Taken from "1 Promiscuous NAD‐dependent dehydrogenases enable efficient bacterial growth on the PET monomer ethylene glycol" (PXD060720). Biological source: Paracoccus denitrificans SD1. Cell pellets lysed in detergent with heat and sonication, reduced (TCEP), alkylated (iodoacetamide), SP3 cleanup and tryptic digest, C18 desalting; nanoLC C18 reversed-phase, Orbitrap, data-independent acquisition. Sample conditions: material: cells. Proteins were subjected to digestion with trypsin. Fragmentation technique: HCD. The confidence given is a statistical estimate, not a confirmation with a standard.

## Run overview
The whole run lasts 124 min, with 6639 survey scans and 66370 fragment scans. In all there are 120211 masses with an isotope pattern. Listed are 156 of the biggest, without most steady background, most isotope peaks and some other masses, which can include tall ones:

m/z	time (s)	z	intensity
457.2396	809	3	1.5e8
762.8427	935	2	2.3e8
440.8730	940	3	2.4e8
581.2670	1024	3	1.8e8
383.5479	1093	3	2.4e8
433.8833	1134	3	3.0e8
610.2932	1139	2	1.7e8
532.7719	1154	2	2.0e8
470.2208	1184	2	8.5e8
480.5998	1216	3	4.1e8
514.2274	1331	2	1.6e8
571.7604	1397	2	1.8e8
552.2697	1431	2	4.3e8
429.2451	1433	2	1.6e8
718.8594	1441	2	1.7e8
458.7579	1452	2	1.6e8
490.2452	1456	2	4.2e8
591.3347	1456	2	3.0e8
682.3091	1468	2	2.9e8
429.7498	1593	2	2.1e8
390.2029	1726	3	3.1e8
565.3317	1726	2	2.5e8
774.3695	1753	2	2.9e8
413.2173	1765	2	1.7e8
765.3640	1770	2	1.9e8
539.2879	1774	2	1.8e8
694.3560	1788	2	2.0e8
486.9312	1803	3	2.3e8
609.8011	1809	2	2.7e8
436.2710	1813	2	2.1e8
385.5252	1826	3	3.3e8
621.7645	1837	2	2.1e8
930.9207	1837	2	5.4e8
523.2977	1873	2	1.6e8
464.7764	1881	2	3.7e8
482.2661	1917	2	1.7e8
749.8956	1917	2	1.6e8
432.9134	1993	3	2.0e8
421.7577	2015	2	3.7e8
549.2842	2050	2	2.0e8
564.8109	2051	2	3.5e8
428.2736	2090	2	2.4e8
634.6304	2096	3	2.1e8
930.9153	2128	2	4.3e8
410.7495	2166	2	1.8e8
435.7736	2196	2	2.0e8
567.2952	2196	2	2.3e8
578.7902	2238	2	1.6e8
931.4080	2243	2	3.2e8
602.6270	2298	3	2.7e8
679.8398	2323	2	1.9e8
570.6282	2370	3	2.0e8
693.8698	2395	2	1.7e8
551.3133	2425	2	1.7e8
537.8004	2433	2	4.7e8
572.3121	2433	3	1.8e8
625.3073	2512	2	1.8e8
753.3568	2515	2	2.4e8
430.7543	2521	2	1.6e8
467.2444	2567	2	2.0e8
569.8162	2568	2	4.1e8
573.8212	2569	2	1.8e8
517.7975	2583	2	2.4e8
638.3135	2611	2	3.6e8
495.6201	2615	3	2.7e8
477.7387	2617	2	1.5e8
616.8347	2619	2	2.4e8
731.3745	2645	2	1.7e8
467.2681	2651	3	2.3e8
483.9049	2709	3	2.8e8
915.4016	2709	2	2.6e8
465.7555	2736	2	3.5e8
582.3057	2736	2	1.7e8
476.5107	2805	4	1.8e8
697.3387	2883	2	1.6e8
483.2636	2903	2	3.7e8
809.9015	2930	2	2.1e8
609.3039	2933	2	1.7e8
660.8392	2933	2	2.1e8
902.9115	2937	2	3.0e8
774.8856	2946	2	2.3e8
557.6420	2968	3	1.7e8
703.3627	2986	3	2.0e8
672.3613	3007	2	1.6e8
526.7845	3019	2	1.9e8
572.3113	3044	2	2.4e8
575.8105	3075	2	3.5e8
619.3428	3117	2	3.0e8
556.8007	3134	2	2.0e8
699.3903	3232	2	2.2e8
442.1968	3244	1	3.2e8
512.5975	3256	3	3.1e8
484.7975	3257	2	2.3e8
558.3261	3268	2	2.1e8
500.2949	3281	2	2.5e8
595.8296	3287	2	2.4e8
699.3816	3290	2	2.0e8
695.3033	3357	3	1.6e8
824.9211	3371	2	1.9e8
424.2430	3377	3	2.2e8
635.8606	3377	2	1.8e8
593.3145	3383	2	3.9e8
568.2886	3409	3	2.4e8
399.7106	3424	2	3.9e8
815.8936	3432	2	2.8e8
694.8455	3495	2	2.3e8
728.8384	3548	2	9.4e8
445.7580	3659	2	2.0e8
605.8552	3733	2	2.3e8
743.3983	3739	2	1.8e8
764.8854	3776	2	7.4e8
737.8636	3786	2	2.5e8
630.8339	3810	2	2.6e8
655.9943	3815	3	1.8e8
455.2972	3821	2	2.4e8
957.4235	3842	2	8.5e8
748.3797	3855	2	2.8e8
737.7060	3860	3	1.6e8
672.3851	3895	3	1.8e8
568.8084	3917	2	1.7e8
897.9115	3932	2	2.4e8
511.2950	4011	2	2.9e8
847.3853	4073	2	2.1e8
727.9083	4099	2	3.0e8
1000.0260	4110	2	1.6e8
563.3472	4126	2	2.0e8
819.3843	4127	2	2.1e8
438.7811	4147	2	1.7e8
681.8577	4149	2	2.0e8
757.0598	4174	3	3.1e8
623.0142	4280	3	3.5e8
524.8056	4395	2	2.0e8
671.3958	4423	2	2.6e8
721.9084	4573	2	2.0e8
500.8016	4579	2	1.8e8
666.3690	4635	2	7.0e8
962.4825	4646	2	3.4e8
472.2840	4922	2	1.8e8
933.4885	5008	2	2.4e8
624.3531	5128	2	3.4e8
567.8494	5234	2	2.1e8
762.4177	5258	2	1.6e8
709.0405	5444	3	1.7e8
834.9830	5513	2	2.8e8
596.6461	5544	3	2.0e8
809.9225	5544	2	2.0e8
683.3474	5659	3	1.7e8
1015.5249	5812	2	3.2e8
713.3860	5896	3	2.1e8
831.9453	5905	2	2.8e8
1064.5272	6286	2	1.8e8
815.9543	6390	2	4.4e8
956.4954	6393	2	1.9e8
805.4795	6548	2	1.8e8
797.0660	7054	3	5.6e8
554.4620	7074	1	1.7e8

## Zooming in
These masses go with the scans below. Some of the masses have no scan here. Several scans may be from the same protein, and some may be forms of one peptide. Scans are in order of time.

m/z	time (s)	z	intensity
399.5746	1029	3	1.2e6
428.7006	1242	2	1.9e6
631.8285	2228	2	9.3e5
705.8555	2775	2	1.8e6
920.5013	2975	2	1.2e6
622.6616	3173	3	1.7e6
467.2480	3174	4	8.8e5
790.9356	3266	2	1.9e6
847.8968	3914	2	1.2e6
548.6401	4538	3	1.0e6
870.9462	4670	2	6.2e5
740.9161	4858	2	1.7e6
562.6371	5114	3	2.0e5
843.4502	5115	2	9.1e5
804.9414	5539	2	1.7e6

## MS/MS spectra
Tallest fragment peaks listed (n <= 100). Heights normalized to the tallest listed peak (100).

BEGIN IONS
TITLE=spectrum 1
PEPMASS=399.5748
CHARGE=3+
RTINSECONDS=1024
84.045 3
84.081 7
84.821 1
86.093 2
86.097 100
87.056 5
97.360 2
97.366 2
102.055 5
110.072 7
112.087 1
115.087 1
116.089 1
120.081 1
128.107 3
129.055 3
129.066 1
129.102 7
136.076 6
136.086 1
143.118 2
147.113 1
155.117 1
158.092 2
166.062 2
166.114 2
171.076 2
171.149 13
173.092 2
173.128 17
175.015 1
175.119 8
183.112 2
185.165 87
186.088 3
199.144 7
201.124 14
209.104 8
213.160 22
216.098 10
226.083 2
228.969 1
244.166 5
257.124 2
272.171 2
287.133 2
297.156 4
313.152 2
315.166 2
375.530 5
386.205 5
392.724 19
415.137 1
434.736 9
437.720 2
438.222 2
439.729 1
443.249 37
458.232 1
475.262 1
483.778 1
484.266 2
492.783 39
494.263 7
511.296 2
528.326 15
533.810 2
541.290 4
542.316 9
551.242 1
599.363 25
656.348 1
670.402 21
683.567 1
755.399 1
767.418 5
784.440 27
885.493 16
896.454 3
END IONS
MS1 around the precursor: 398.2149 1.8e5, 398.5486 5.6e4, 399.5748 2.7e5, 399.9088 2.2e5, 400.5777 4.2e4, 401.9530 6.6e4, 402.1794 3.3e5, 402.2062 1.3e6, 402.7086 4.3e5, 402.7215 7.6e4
Candidate: LVVTNAAQRPK
Confidence in the match: very strong
Ions assigned: 84.05: imm. Q-NH3 | 84.08: imm. K-NH3 | 86.10: imm. L/I | 87.06: imm. N | 112.09: imm. R-NH3 | 129.10: y1-H2O | 147.11: y1 | 158.09: NA-CO internal | 171.15: VV-CO internal | 173.13: VT-CO internal | 183.11: VT-H2O internal | 185.17: a2 | 186.09: NA internal | 199.14: VV internal | 201.12: VT internal | 213.16: b2 | 216.10: TN internal | 244.17: y2 | 257.12: NAA internal | 287.13: TNA internal | 297.16: VTN-H2O internal | 315.17: VTN internal | 386.21: VTNA internal | 392.72: y7^2 | 434.74: y8-NH3^2 | 443.25: y8^2 | 483.78: y9-H2O^2 | 484.27: y9-NH3^2 | 492.78: y9^2 | 511.30: y4-NH3 | 528.33: y4 | 542.32: y10^2 | 599.36: y5 | 670.40: y6 | 767.42: y7-NH3 | 784.44: y7 | 885.49: y8

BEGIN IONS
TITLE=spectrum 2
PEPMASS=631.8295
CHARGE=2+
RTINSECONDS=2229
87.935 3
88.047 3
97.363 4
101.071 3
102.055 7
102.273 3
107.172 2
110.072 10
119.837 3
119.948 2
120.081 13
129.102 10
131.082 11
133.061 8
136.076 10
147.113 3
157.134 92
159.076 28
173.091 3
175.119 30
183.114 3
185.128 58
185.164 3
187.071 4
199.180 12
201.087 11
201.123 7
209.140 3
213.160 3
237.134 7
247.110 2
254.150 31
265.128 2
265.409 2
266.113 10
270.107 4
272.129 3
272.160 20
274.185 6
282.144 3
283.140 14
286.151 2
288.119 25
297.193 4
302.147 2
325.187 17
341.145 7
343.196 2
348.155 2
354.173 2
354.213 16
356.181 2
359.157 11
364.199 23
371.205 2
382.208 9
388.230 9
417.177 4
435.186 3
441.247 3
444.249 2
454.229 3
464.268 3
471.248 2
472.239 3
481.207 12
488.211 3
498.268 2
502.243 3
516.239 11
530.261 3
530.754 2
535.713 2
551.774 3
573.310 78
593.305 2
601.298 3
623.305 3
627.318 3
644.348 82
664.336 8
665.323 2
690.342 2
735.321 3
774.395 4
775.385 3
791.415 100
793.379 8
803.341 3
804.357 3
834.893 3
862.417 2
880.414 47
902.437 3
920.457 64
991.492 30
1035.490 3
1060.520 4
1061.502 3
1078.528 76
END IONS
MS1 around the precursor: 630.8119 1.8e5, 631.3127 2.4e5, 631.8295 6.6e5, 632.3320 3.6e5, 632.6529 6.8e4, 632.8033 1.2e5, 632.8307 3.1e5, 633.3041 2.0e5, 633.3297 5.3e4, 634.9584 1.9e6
Candidate: ALSAEFAGQNVR
Confidence in the match: very strong
Ions assigned: 101.07: imm. Q | 102.06: imm. E | 120.08: imm. F | 131.08: SA-CO internal | 157.13: a2 | 159.08: SA internal | 173.09: AE-CO internal | 175.12: y1 | 183.11: LS-H2O internal | 185.13: b2 | 201.09: AE internal | 201.12: LS internal | 254.15: b3-H2O | 270.11: SAE-H2O internal | 272.16: b3 | 274.19: y2 | 288.12: SAE internal | 325.19: b4-H2O | 343.20: b4 | 348.16: AEF internal | 371.21: y3-NH3 | 388.23: y3 | 435.19: SAEF internal | 454.23: b5-H2O | 472.24: b5 | 573.31: y5 | 601.30: b6-H2O | 627.32: y6-NH3 | 644.35: y6 | 690.34: b7 | 774.40: y7-NH3 | 791.42: y7 | 920.46: y8 | 991.49: y9 | 1060.52: y10-H2O | 1061.50: y10-NH3 | 1078.53: y10

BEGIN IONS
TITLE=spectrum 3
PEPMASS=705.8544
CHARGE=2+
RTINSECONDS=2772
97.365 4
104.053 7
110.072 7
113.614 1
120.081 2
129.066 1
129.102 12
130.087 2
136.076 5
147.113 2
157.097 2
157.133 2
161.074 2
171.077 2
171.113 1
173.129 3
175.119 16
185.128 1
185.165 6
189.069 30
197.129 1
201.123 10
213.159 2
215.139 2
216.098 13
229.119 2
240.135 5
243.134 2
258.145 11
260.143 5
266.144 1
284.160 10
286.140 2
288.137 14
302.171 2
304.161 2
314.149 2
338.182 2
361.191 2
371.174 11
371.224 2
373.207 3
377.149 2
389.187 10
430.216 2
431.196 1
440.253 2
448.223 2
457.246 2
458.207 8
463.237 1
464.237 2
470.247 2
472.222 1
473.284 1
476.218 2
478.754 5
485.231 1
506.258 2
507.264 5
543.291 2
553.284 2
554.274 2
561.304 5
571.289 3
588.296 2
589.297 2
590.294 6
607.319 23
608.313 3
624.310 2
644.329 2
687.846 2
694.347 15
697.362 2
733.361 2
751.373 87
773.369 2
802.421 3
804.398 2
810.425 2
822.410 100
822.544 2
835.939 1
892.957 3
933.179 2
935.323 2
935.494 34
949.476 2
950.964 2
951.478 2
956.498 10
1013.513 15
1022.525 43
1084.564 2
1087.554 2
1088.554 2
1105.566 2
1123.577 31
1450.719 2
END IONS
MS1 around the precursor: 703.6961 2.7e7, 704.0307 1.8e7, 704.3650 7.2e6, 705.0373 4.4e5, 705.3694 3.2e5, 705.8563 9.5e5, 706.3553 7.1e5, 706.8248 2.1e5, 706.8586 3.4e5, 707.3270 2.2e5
Candidate: MGVTSLAGSPTAYR
Confidence in the match: very strong
Ions assigned: 104.05: imm. M | 129.07: AG internal | 129.10: GV-CO internal | 136.08: imm. Y | 157.10: GV internal | 157.13: LA-CO internal | 161.07: a2 | 173.13: VT-CO internal | 175.12: y1 | 185.13: LA internal | 189.07: b2 | 201.12: VT internal | 216.10: AGS internal | 240.14: GVT-H2O internal | 258.15: GVT internal | 260.14: a3 | 284.16: TSL-H2O internal | 286.14: SPT internal | 288.14: b3 | 302.17: TSL internal | 338.18: y2 | 361.19: a4 | 371.17: b4-H2O | 373.21: TSLA internal | 389.19: b4 | 448.22: a5 | 458.21: b5-H2O | 476.22: b5 | 553.28: y11-H2O^2 | 561.30: a6 | 571.29: b6-H2O | 589.30: b6 | 590.29: y5-NH3 | 607.32: y5 | 694.35: y6 | 733.36: y7-H2O | 751.37: y7 | 804.40: b9 | 822.41: y8 | 935.49: y9 | 1022.53: y10 | 1105.57: y11-H2O | 1123.58: y11

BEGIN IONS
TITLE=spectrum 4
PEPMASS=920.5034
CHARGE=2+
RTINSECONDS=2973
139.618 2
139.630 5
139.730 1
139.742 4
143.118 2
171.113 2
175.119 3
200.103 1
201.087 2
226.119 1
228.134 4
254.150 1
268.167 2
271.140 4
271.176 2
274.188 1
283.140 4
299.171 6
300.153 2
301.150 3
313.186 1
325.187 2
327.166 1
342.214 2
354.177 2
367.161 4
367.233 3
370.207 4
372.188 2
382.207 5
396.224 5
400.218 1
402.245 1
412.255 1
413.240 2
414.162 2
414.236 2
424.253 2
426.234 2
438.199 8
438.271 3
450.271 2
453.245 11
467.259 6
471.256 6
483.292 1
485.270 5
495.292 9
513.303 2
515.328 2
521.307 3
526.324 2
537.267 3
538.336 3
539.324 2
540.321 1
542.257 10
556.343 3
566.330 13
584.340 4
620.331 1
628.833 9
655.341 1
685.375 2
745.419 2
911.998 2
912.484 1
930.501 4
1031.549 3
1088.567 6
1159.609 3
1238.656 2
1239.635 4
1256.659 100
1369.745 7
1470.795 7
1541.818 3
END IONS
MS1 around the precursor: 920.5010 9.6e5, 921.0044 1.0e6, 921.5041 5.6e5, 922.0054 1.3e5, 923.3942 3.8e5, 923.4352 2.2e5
Candidate: AVGAATLPAGTGQTELQVR
Confidence in the match: very strong
Ions assigned: 143.12: a2 | 171.11: b2 | 175.12: y1 | 200.10: GAA internal | 226.12: PAG internal | 228.13: b3 | 271.18: a4 | 274.19: y2 | 299.17: b4 | 301.15: GAAT internal | 327.17: PAGT internal | 342.21: a5 | 370.21: b5 | 402.25: y3 | 453.25: b6-H2O | 471.26: b6 | 515.33: y4 | 556.34: a7 | 566.33: b7-H2O | 584.34: b7 | 628.83: y12^2 | 685.38: y13^2 | 745.42: y6 | 912.48: y8-H2O | 930.50: y8 | 1031.55: y9 | 1088.57: y10 | 1159.61: y11 | 1238.66: y12-H2O | 1239.64: y12-NH3 | 1256.66: y12 | 1369.75: y13 | 1470.80: y14 | 1541.82: y15

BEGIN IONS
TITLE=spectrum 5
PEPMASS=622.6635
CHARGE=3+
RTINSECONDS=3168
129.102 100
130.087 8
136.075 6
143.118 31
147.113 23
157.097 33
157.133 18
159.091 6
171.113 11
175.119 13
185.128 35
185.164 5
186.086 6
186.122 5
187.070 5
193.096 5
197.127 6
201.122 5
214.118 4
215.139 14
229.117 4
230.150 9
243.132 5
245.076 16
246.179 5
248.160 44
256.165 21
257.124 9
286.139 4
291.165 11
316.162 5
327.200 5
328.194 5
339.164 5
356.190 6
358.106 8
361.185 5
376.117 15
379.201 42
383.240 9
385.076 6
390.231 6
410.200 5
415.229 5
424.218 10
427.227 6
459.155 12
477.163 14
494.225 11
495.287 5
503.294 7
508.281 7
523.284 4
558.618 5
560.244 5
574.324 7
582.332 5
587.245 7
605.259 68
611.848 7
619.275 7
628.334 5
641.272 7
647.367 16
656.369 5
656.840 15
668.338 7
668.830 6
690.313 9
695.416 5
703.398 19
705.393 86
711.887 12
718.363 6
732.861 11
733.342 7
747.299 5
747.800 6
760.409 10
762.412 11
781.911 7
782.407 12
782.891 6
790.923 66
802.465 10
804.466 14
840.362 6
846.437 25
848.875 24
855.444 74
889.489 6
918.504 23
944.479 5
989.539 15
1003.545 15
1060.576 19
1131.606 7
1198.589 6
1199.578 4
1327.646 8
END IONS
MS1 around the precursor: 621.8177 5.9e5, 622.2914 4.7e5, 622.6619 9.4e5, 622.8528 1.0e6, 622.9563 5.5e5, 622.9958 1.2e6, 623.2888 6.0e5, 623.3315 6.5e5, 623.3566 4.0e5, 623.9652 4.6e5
Candidate: GVEGTEALREELAQHVK
Confidence in the match: very strong
Ions assigned: 129.10: a2 | 130.09: y1-NH3 | 147.11: y1 | 157.10: b2 | 246.18: y2 | 286.14: b3 | 383.24: y3 | 582.33: y5 | 611.85: y10^2 | 647.37: y11^2 | 695.42: y6 | 711.89: y12^2 | 762.41: y13^2 | 781.91: y14-H2O^2 | 782.41: y14-NH3^2 | 790.92: y14^2 | 846.44: y15-H2O^2 | 855.44: y15^2

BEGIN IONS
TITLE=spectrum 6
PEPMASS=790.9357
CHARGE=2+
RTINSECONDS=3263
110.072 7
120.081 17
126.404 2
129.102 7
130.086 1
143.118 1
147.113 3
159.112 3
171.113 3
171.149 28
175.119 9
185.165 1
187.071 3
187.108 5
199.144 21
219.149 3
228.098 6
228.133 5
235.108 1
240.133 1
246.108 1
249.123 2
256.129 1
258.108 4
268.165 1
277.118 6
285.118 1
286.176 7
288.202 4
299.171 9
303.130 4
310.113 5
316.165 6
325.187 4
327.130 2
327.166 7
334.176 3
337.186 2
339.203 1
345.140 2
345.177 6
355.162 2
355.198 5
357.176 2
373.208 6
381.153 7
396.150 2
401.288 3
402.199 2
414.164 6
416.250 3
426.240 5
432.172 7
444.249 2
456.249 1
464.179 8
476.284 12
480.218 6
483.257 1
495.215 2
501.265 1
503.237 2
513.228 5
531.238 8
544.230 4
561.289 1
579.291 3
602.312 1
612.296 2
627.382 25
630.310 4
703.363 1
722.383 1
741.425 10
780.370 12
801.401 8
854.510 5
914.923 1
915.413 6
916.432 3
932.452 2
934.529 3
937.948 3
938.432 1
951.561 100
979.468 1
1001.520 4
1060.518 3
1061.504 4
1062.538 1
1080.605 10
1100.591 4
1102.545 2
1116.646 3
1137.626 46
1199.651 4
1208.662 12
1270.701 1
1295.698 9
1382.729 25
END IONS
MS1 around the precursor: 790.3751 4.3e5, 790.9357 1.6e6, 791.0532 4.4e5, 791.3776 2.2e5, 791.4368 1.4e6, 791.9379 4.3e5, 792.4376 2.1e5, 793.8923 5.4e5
Candidate: VVSSAGEPLNPEIIR
Confidence in the match: very strong
Ions assigned: 159.11: VS-CO internal | 171.15: a2 | 175.12: y1 | 187.07: GE internal | 187.11: VS internal | 199.14: b2 | 228.10: SSA-H2O internal | 228.13: LN internal | 246.11: SSA internal | 258.11: AGE internal | 268.17: b3-H2O | 286.18: b3 | 288.20: y2 | 303.13: SSAG internal | 325.19: PLN internal | 345.14: SAGE internal | 345.18: VSSA internal | 355.16: AGEP internal | 355.20: b4-H2O | 373.21: b4 | 401.29: y3 | 416.25: a5 | 444.25: b5 | 476.28: y8^2 | 483.26: b6-H2O | 501.27: b6 | 602.31: a7 | 612.30: b7-H2O | 627.38: y5 | 630.31: b7 | 741.43: y6 | 854.51: y7 | 934.53: y8-NH3 | 951.56: y8 | 1080.61: y9 | 1137.63: y10 | 1208.66: y11 | 1295.70: y12 | 1382.73: y13

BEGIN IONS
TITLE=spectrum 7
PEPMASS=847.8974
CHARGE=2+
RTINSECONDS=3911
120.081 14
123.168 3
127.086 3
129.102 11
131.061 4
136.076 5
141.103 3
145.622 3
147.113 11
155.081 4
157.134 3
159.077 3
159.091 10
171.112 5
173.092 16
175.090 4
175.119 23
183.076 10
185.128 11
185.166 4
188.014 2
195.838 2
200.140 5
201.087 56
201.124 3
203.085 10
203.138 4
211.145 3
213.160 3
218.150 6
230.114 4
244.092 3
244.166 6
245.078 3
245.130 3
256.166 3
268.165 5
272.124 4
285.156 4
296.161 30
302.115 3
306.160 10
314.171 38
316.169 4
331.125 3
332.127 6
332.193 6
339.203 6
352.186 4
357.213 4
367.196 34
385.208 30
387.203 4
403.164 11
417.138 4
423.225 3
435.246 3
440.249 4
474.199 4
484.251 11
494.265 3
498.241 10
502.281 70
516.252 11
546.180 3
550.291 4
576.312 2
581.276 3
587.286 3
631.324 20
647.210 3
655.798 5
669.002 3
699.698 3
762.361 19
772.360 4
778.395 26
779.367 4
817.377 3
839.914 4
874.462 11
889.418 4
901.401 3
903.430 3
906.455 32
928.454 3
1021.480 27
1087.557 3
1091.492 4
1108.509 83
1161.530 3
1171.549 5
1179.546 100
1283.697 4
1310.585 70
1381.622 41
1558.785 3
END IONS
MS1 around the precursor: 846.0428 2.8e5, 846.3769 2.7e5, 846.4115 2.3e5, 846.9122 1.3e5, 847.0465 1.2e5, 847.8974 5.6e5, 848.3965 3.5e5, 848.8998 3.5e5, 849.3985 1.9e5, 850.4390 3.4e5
Candidate: EALAMASDQFEPVMR
Confidence in the match: very strong
Ions assigned: 120.08: imm. F | 157.13: AL-CO internal | 159.08: AS internal | 173.09: a2 | 175.09: AM-CO internal | 175.12: y1 | 183.08: b2-H2O | 185.13: AL internal | 201.09: b2 | 203.09: AM internal | 244.09: DQ internal | 256.17: ALA internal | 296.16: b3-H2O | 306.16: y2 | 314.17: b3 | 316.17: LAM internal | 331.13: SDQ internal | 357.21: a4 | 367.20: b4-H2O | 385.21: b4 | 498.24: b5-H2O | 502.28: y4 | 516.25: b5 | 581.28: y10-H2O^2 | 587.29: b6 | 631.32: y5 | 655.80: y11^2 | 778.40: y6 | 889.42: y7-NH3 | 906.46: y7 | 1021.48: y8 | 1091.49: y9-NH3 | 1108.51: y9 | 1161.53: y10-H2O | 1179.55: y10 | 1310.59: y11 | 1381.62: y12

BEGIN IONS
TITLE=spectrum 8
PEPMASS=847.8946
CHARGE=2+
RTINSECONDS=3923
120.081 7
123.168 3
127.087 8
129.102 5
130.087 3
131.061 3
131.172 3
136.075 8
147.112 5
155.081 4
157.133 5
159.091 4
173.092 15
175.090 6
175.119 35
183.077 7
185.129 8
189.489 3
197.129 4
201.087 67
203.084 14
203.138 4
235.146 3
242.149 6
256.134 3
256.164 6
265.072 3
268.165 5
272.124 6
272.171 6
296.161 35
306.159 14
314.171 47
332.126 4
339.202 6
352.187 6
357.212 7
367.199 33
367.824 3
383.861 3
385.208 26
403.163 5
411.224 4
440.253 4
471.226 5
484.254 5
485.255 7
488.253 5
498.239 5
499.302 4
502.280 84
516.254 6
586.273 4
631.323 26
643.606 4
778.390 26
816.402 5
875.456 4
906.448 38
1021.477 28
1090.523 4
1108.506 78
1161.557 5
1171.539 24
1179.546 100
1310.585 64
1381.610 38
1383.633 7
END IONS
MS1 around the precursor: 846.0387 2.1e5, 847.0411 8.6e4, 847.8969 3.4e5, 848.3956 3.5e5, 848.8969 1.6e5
Same precursor as scan 7 and at about the same time. Recurring here: that scan's y4, y5, y6, y7, y8, y9, y10 and y11.
Candidate: EALAMASDQFEPVMR
Confidence in the match: very strong
Ions assigned: 120.08: imm. F | 157.13: AL-CO internal | 173.09: a2 | 175.09: AM-CO internal | 175.12: y1 | 183.08: b2-H2O | 185.13: AL internal | 197.13: PV internal | 201.09: b2 | 203.08: AM internal | 256.16: ALA internal | 296.16: b3-H2O | 306.16: y2 | 314.17: b3 | 357.21: a4 | 367.20: b4-H2O | 385.21: b4 | 485.26: y4-NH3 | 488.25: a5 | 498.24: b5-H2O | 502.28: y4 | 516.25: b5 | 631.32: y5 | 778.39: y6 | 906.45: y7 | 1021.48: y8 | 1108.51: y9 | 1179.55: y10 | 1310.59: y11

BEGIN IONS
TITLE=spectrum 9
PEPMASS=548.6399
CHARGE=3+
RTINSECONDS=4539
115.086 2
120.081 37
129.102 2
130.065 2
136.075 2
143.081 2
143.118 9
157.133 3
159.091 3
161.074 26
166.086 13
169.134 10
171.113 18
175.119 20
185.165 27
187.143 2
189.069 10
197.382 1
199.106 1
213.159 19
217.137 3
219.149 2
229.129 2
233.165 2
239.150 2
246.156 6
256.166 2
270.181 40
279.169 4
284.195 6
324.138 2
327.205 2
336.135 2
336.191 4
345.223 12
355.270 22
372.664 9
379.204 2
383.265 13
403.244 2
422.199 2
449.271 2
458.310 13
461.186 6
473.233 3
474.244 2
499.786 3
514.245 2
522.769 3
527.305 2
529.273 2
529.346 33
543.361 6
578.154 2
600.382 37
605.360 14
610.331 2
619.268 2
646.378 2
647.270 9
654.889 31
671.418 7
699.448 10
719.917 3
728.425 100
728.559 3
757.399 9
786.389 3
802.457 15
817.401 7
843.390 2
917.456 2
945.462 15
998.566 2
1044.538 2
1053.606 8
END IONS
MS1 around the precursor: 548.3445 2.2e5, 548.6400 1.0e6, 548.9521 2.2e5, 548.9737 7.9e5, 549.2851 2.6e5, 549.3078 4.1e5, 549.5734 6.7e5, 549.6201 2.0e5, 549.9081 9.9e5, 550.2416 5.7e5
Candidate: GMFVRPEQVAALVAR
Confidence in the match: very strong
Ions assigned: 115.09: AA-CO internal | 120.08: imm. F | 143.08: AA internal | 143.12: VA-CO internal | 161.07: a2 | 171.11: VA internal | 175.12: y1 | 185.17: LV-CO internal | 189.07: b2 | 213.16: LV internal | 229.13: y2-NH3 | 246.16: y2 | 256.17: AAL internal | 284.20: ALV internal | 336.14: b3 | 345.22: y3 | 403.24: FVR internal | 458.31: y4 | 473.23: b8^2 | 522.77: b9^2 | 527.31: y10^2 | 529.35: y5 | 600.38: y6 | 605.36: y11^2 | 646.38: y12-NH3^2 | 654.89: y12^2 | 699.45: y7 | 719.92: y13-NH3^2 | 728.43: y13^2 | 817.40: b7 | 945.46: b8 | 1044.54: b9 | 1053.61: y10

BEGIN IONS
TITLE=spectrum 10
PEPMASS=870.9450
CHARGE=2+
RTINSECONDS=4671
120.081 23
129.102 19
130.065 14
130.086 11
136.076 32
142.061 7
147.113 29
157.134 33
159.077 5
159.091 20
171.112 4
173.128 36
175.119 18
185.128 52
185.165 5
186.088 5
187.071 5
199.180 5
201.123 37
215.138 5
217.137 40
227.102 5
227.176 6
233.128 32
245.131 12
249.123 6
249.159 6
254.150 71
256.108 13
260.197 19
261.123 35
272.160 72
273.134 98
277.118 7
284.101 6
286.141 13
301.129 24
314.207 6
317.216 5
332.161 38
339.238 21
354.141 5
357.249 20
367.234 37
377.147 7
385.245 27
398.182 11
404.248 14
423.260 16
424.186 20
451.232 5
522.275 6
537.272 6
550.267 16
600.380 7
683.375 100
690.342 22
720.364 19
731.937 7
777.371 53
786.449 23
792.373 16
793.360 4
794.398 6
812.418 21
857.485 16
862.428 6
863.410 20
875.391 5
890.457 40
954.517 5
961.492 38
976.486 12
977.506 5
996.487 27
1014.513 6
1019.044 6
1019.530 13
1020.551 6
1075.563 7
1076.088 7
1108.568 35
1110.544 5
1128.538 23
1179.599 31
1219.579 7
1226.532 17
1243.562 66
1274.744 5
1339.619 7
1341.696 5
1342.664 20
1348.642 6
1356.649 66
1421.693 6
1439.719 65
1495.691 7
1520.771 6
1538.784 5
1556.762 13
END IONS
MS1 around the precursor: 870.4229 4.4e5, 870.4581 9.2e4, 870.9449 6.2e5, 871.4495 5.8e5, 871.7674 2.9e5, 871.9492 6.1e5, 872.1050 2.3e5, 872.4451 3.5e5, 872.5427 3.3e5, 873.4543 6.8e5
Candidate: no peptide assigned
A peptide near this m/z would explain some peaks: GEVVSEVYTQVGQTDYAGEIAQIR [z=3] - 175.12: y1 | 187.07: b2 | 286.14: b3 | 600.38: y5 | 786.45: y7 | 857.49: y8 | 863.41: b8 | 1020.55: y9 | 1421.69: y13 | 1520.77: y14

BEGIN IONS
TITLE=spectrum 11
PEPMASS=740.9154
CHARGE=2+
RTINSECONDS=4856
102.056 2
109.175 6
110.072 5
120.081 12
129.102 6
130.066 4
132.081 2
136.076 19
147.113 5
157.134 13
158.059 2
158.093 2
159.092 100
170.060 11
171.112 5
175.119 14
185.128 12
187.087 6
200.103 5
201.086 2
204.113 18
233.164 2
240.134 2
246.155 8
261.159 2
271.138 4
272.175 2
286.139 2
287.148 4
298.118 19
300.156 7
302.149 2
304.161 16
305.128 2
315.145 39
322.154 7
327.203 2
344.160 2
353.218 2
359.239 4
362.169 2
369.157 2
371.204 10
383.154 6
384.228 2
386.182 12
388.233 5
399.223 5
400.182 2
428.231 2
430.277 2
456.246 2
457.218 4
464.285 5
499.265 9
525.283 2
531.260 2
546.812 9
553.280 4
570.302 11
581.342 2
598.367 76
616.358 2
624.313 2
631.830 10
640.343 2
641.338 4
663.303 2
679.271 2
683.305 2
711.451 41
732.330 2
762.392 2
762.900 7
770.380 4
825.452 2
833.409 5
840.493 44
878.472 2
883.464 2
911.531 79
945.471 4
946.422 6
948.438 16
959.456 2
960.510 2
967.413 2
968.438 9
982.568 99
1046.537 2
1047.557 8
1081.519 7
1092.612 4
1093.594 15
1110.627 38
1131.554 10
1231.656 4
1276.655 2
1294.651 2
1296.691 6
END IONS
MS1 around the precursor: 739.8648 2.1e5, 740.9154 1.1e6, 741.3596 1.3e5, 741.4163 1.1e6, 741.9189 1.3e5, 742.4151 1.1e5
Candidate: ALWQAAELPAAIAR
Confidence in the match: very strong
Ions assigned: 102.06: imm. E | 157.13: a2 | 158.09: y1-NH3 | 159.09: imm. W | 175.12: y1 | 185.13: b2 | 200.10: QA internal | 201.09: AE internal | 240.13: PAA internal | 246.16: y2 | 271.14: QAA internal | 287.15: WQ-CO internal | 315.15: WQ internal | 327.20: AAIA internal | 353.22: LPAA internal | 359.24: y3 | 371.20: b3 | 386.18: WQA internal | 400.18: QAAE internal | 428.23: LWQ internal | 430.28: y4 | 457.22: WQAA internal | 499.27: b4 | 546.81: y11-H2O^2 | 553.28: b5-NH3 | 570.30: b5 | 581.34: y6-NH3 | 598.37: y6 | 624.31: b6-NH3 | 640.34: y12-NH3^2 | 641.34: b6 | 711.45: y7 | 770.38: b7 | 840.49: y8 | 883.46: b8 | 911.53: y9 | 982.57: y10 | 1092.61: y11-H2O | 1093.59: y11-NH3 | 1110.63: y11 | 1296.69: y12

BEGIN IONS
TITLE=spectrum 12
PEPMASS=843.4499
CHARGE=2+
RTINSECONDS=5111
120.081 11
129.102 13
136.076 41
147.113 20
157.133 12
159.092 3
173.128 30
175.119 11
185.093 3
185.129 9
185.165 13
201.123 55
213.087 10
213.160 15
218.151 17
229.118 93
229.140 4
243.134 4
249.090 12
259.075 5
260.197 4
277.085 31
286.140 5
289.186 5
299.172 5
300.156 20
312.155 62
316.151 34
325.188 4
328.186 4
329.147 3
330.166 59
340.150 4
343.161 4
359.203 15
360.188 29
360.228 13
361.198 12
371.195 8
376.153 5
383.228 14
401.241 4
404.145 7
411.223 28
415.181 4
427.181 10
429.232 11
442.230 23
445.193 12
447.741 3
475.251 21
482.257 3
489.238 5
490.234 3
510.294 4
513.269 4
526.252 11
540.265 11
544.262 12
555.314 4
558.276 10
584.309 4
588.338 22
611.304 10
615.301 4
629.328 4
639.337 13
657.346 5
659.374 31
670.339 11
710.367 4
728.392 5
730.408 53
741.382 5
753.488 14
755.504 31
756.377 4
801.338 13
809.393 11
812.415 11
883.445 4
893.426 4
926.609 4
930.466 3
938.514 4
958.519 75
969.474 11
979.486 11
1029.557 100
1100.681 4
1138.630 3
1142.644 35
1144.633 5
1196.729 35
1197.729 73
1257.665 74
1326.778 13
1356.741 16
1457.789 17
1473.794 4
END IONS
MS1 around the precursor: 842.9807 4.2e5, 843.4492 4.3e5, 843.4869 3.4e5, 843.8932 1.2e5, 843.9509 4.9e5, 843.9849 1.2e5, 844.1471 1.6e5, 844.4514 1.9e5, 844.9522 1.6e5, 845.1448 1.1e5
Candidate: VETVDLADIAALDAAAK
Confidence in the match: very strong
Ions assigned: 129.10: y1-H2O | 147.11: y1 | 157.13: LA-CO internal | 185.13: LA internal | 201.12: a2 | 218.15: y2 | 229.12: b2 | 289.19: y3 | 300.16: DLA internal | 312.16: b3-H2O | 316.15: TVD internal | 328.19: VDL internal | 329.15: DAAA internal | 330.17: b3 | 360.23: y4 | 371.20: ADIA internal | 401.24: a4 | 411.22: b4-H2O | 415.18: DLAD internal | 429.23: b4 | 445.19: ETVD internal | 475.25: y5 | 526.25: b5-H2O | 544.26: b5 | 588.34: y6 | 639.34: b6-H2O | 657.35: b6 | 659.37: y7 | 710.37: b7-H2O | 728.39: b7 | 730.41: y8 | 958.52: y10 | 1029.56: y11 | 1142.64: y12 | 1257.67: y13 | 1356.74: y14 | 1457.79: y15
Looks chimeric with: IVM(+15.99)EPSSAVPLATILK [z=2] - 213.16: b2 | 260.20: y2 | 489.24: b4 | 755.50: y7 | 930.47: b9 | 1196.73: y12

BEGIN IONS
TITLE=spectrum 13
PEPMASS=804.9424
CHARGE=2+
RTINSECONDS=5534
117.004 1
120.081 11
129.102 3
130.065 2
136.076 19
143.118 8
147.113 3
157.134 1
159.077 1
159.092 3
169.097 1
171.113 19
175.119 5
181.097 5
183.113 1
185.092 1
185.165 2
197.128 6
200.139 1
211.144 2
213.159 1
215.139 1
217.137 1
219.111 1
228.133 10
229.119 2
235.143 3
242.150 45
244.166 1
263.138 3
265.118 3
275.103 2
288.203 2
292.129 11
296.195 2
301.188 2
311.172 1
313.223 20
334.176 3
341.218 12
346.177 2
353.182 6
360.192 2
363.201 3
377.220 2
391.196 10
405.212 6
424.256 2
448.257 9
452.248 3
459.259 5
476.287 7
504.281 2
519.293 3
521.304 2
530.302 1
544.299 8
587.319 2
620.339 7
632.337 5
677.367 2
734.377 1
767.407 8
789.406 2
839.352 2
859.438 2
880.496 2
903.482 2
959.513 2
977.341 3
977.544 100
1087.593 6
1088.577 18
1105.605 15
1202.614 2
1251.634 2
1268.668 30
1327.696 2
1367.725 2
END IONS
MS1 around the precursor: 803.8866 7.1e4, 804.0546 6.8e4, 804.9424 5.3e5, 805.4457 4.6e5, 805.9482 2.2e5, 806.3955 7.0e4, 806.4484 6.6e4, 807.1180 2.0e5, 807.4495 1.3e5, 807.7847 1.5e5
Candidate: LGAVYQPLFTAFGPK
Confidence in the match: very strong
Ions assigned: 120.08: imm. F | 129.10: y1-H2O | 136.08: imm. Y | 143.12: a2 | 147.11: y1 | 171.11: b2 | 211.14: PL internal | 219.11: AF internal | 228.13: GAV internal | 235.14: VY-CO internal | 242.15: b3 | 244.17: y2 | 263.14: VY internal | 292.13: YQ internal | 301.19: y3 | 313.22: a4 | 334.18: AVY internal | 341.22: b4 | 391.20: VYQ internal | 448.26: y4 | 459.26: PLFT internal | 476.29: a5 | 504.28: b5 | 519.29: y5 | 544.30: y10-H2O^2 | 620.34: y6 | 632.34: b6 | 677.37: PLFTAF internal | 767.41: y7 | 880.50: y8 | 977.54: y9 | 1087.59: y10-H2O | 1088.58: y10-NH3 | 1105.61: y10 | 1251.63: y11-NH3 | 1268.67: y11 | 1367.73: y12

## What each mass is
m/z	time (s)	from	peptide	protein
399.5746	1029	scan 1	LVVTNAAQRPK	AMP-dependent synthetase and ligase (A1B649)
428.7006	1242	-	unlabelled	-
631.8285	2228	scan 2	ALSAEFAGQNVR	Short-chain dehydrogenase/reductase SDR (A1BBU8)
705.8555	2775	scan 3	MGVTSLAGSPTAYR	AMP-dependent synthetase and ligase (A1B649)
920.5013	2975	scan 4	AVGAATLPAGTGQTELQVR	Phenylacetate-CoA ligase, putative (A1AY27)
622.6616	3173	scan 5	GVEGTEALREELAQHVK	AMP-dependent synthetase and ligase (A1B649)
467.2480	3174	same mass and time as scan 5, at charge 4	GVEGTEALREELAQHVK	AMP-dependent synthetase and ligase (A1B649)
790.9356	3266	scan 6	VVSSAGEPLNPEIIR	AMP-dependent synthetase and ligase (A1B649)
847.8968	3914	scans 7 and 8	EALAMASDQFEPVMR	AMP-dependent synthetase and ligase (A1B649)
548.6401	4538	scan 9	GMFVRPEQVAALVAR	Phenylacetate-CoA ligase, putative (A1AY27)
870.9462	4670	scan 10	unlabelled	-
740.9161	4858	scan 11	ALWQAAELPAAIAR	Phenylacetate-CoA ligase, putative (A1AY27)
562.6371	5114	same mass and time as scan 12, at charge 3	VETVDLADIAALDAAAK	Short-chain dehydrogenase/reductase SDR (A1BBU8)
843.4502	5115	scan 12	VETVDLADIAALDAAAK	Short-chain dehydrogenase/reductase SDR (A1BBU8)
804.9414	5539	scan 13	LGAVYQPLFTAFGPK	AMP-dependent synthetase and ligase (A1B649)

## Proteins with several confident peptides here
- Scans 1, 3, 5, 6, 7, 8 and 13: 6 peptides of AMP-dependent synthetase and ligase (Pden_2909, A1B649). These scans cover residues 123-137, 150-160, 188-202, 294-307, 326-340 and 505-521 of its 563 residues.
- Scans 2 and 12: 2 peptides of Short-chain dehydrogenase/reductase SDR (Pden_4932, A1BBU8). These scans cover residues 62-78 and 171-182 of its 255 residues.
- Scans 4, 9 and 11: 3 peptides of Phenylacetate-CoA ligase, putative (Pden_0054, A1AY27). These scans cover residues 16-29, 145-163 and 321-335 of its 405 residues.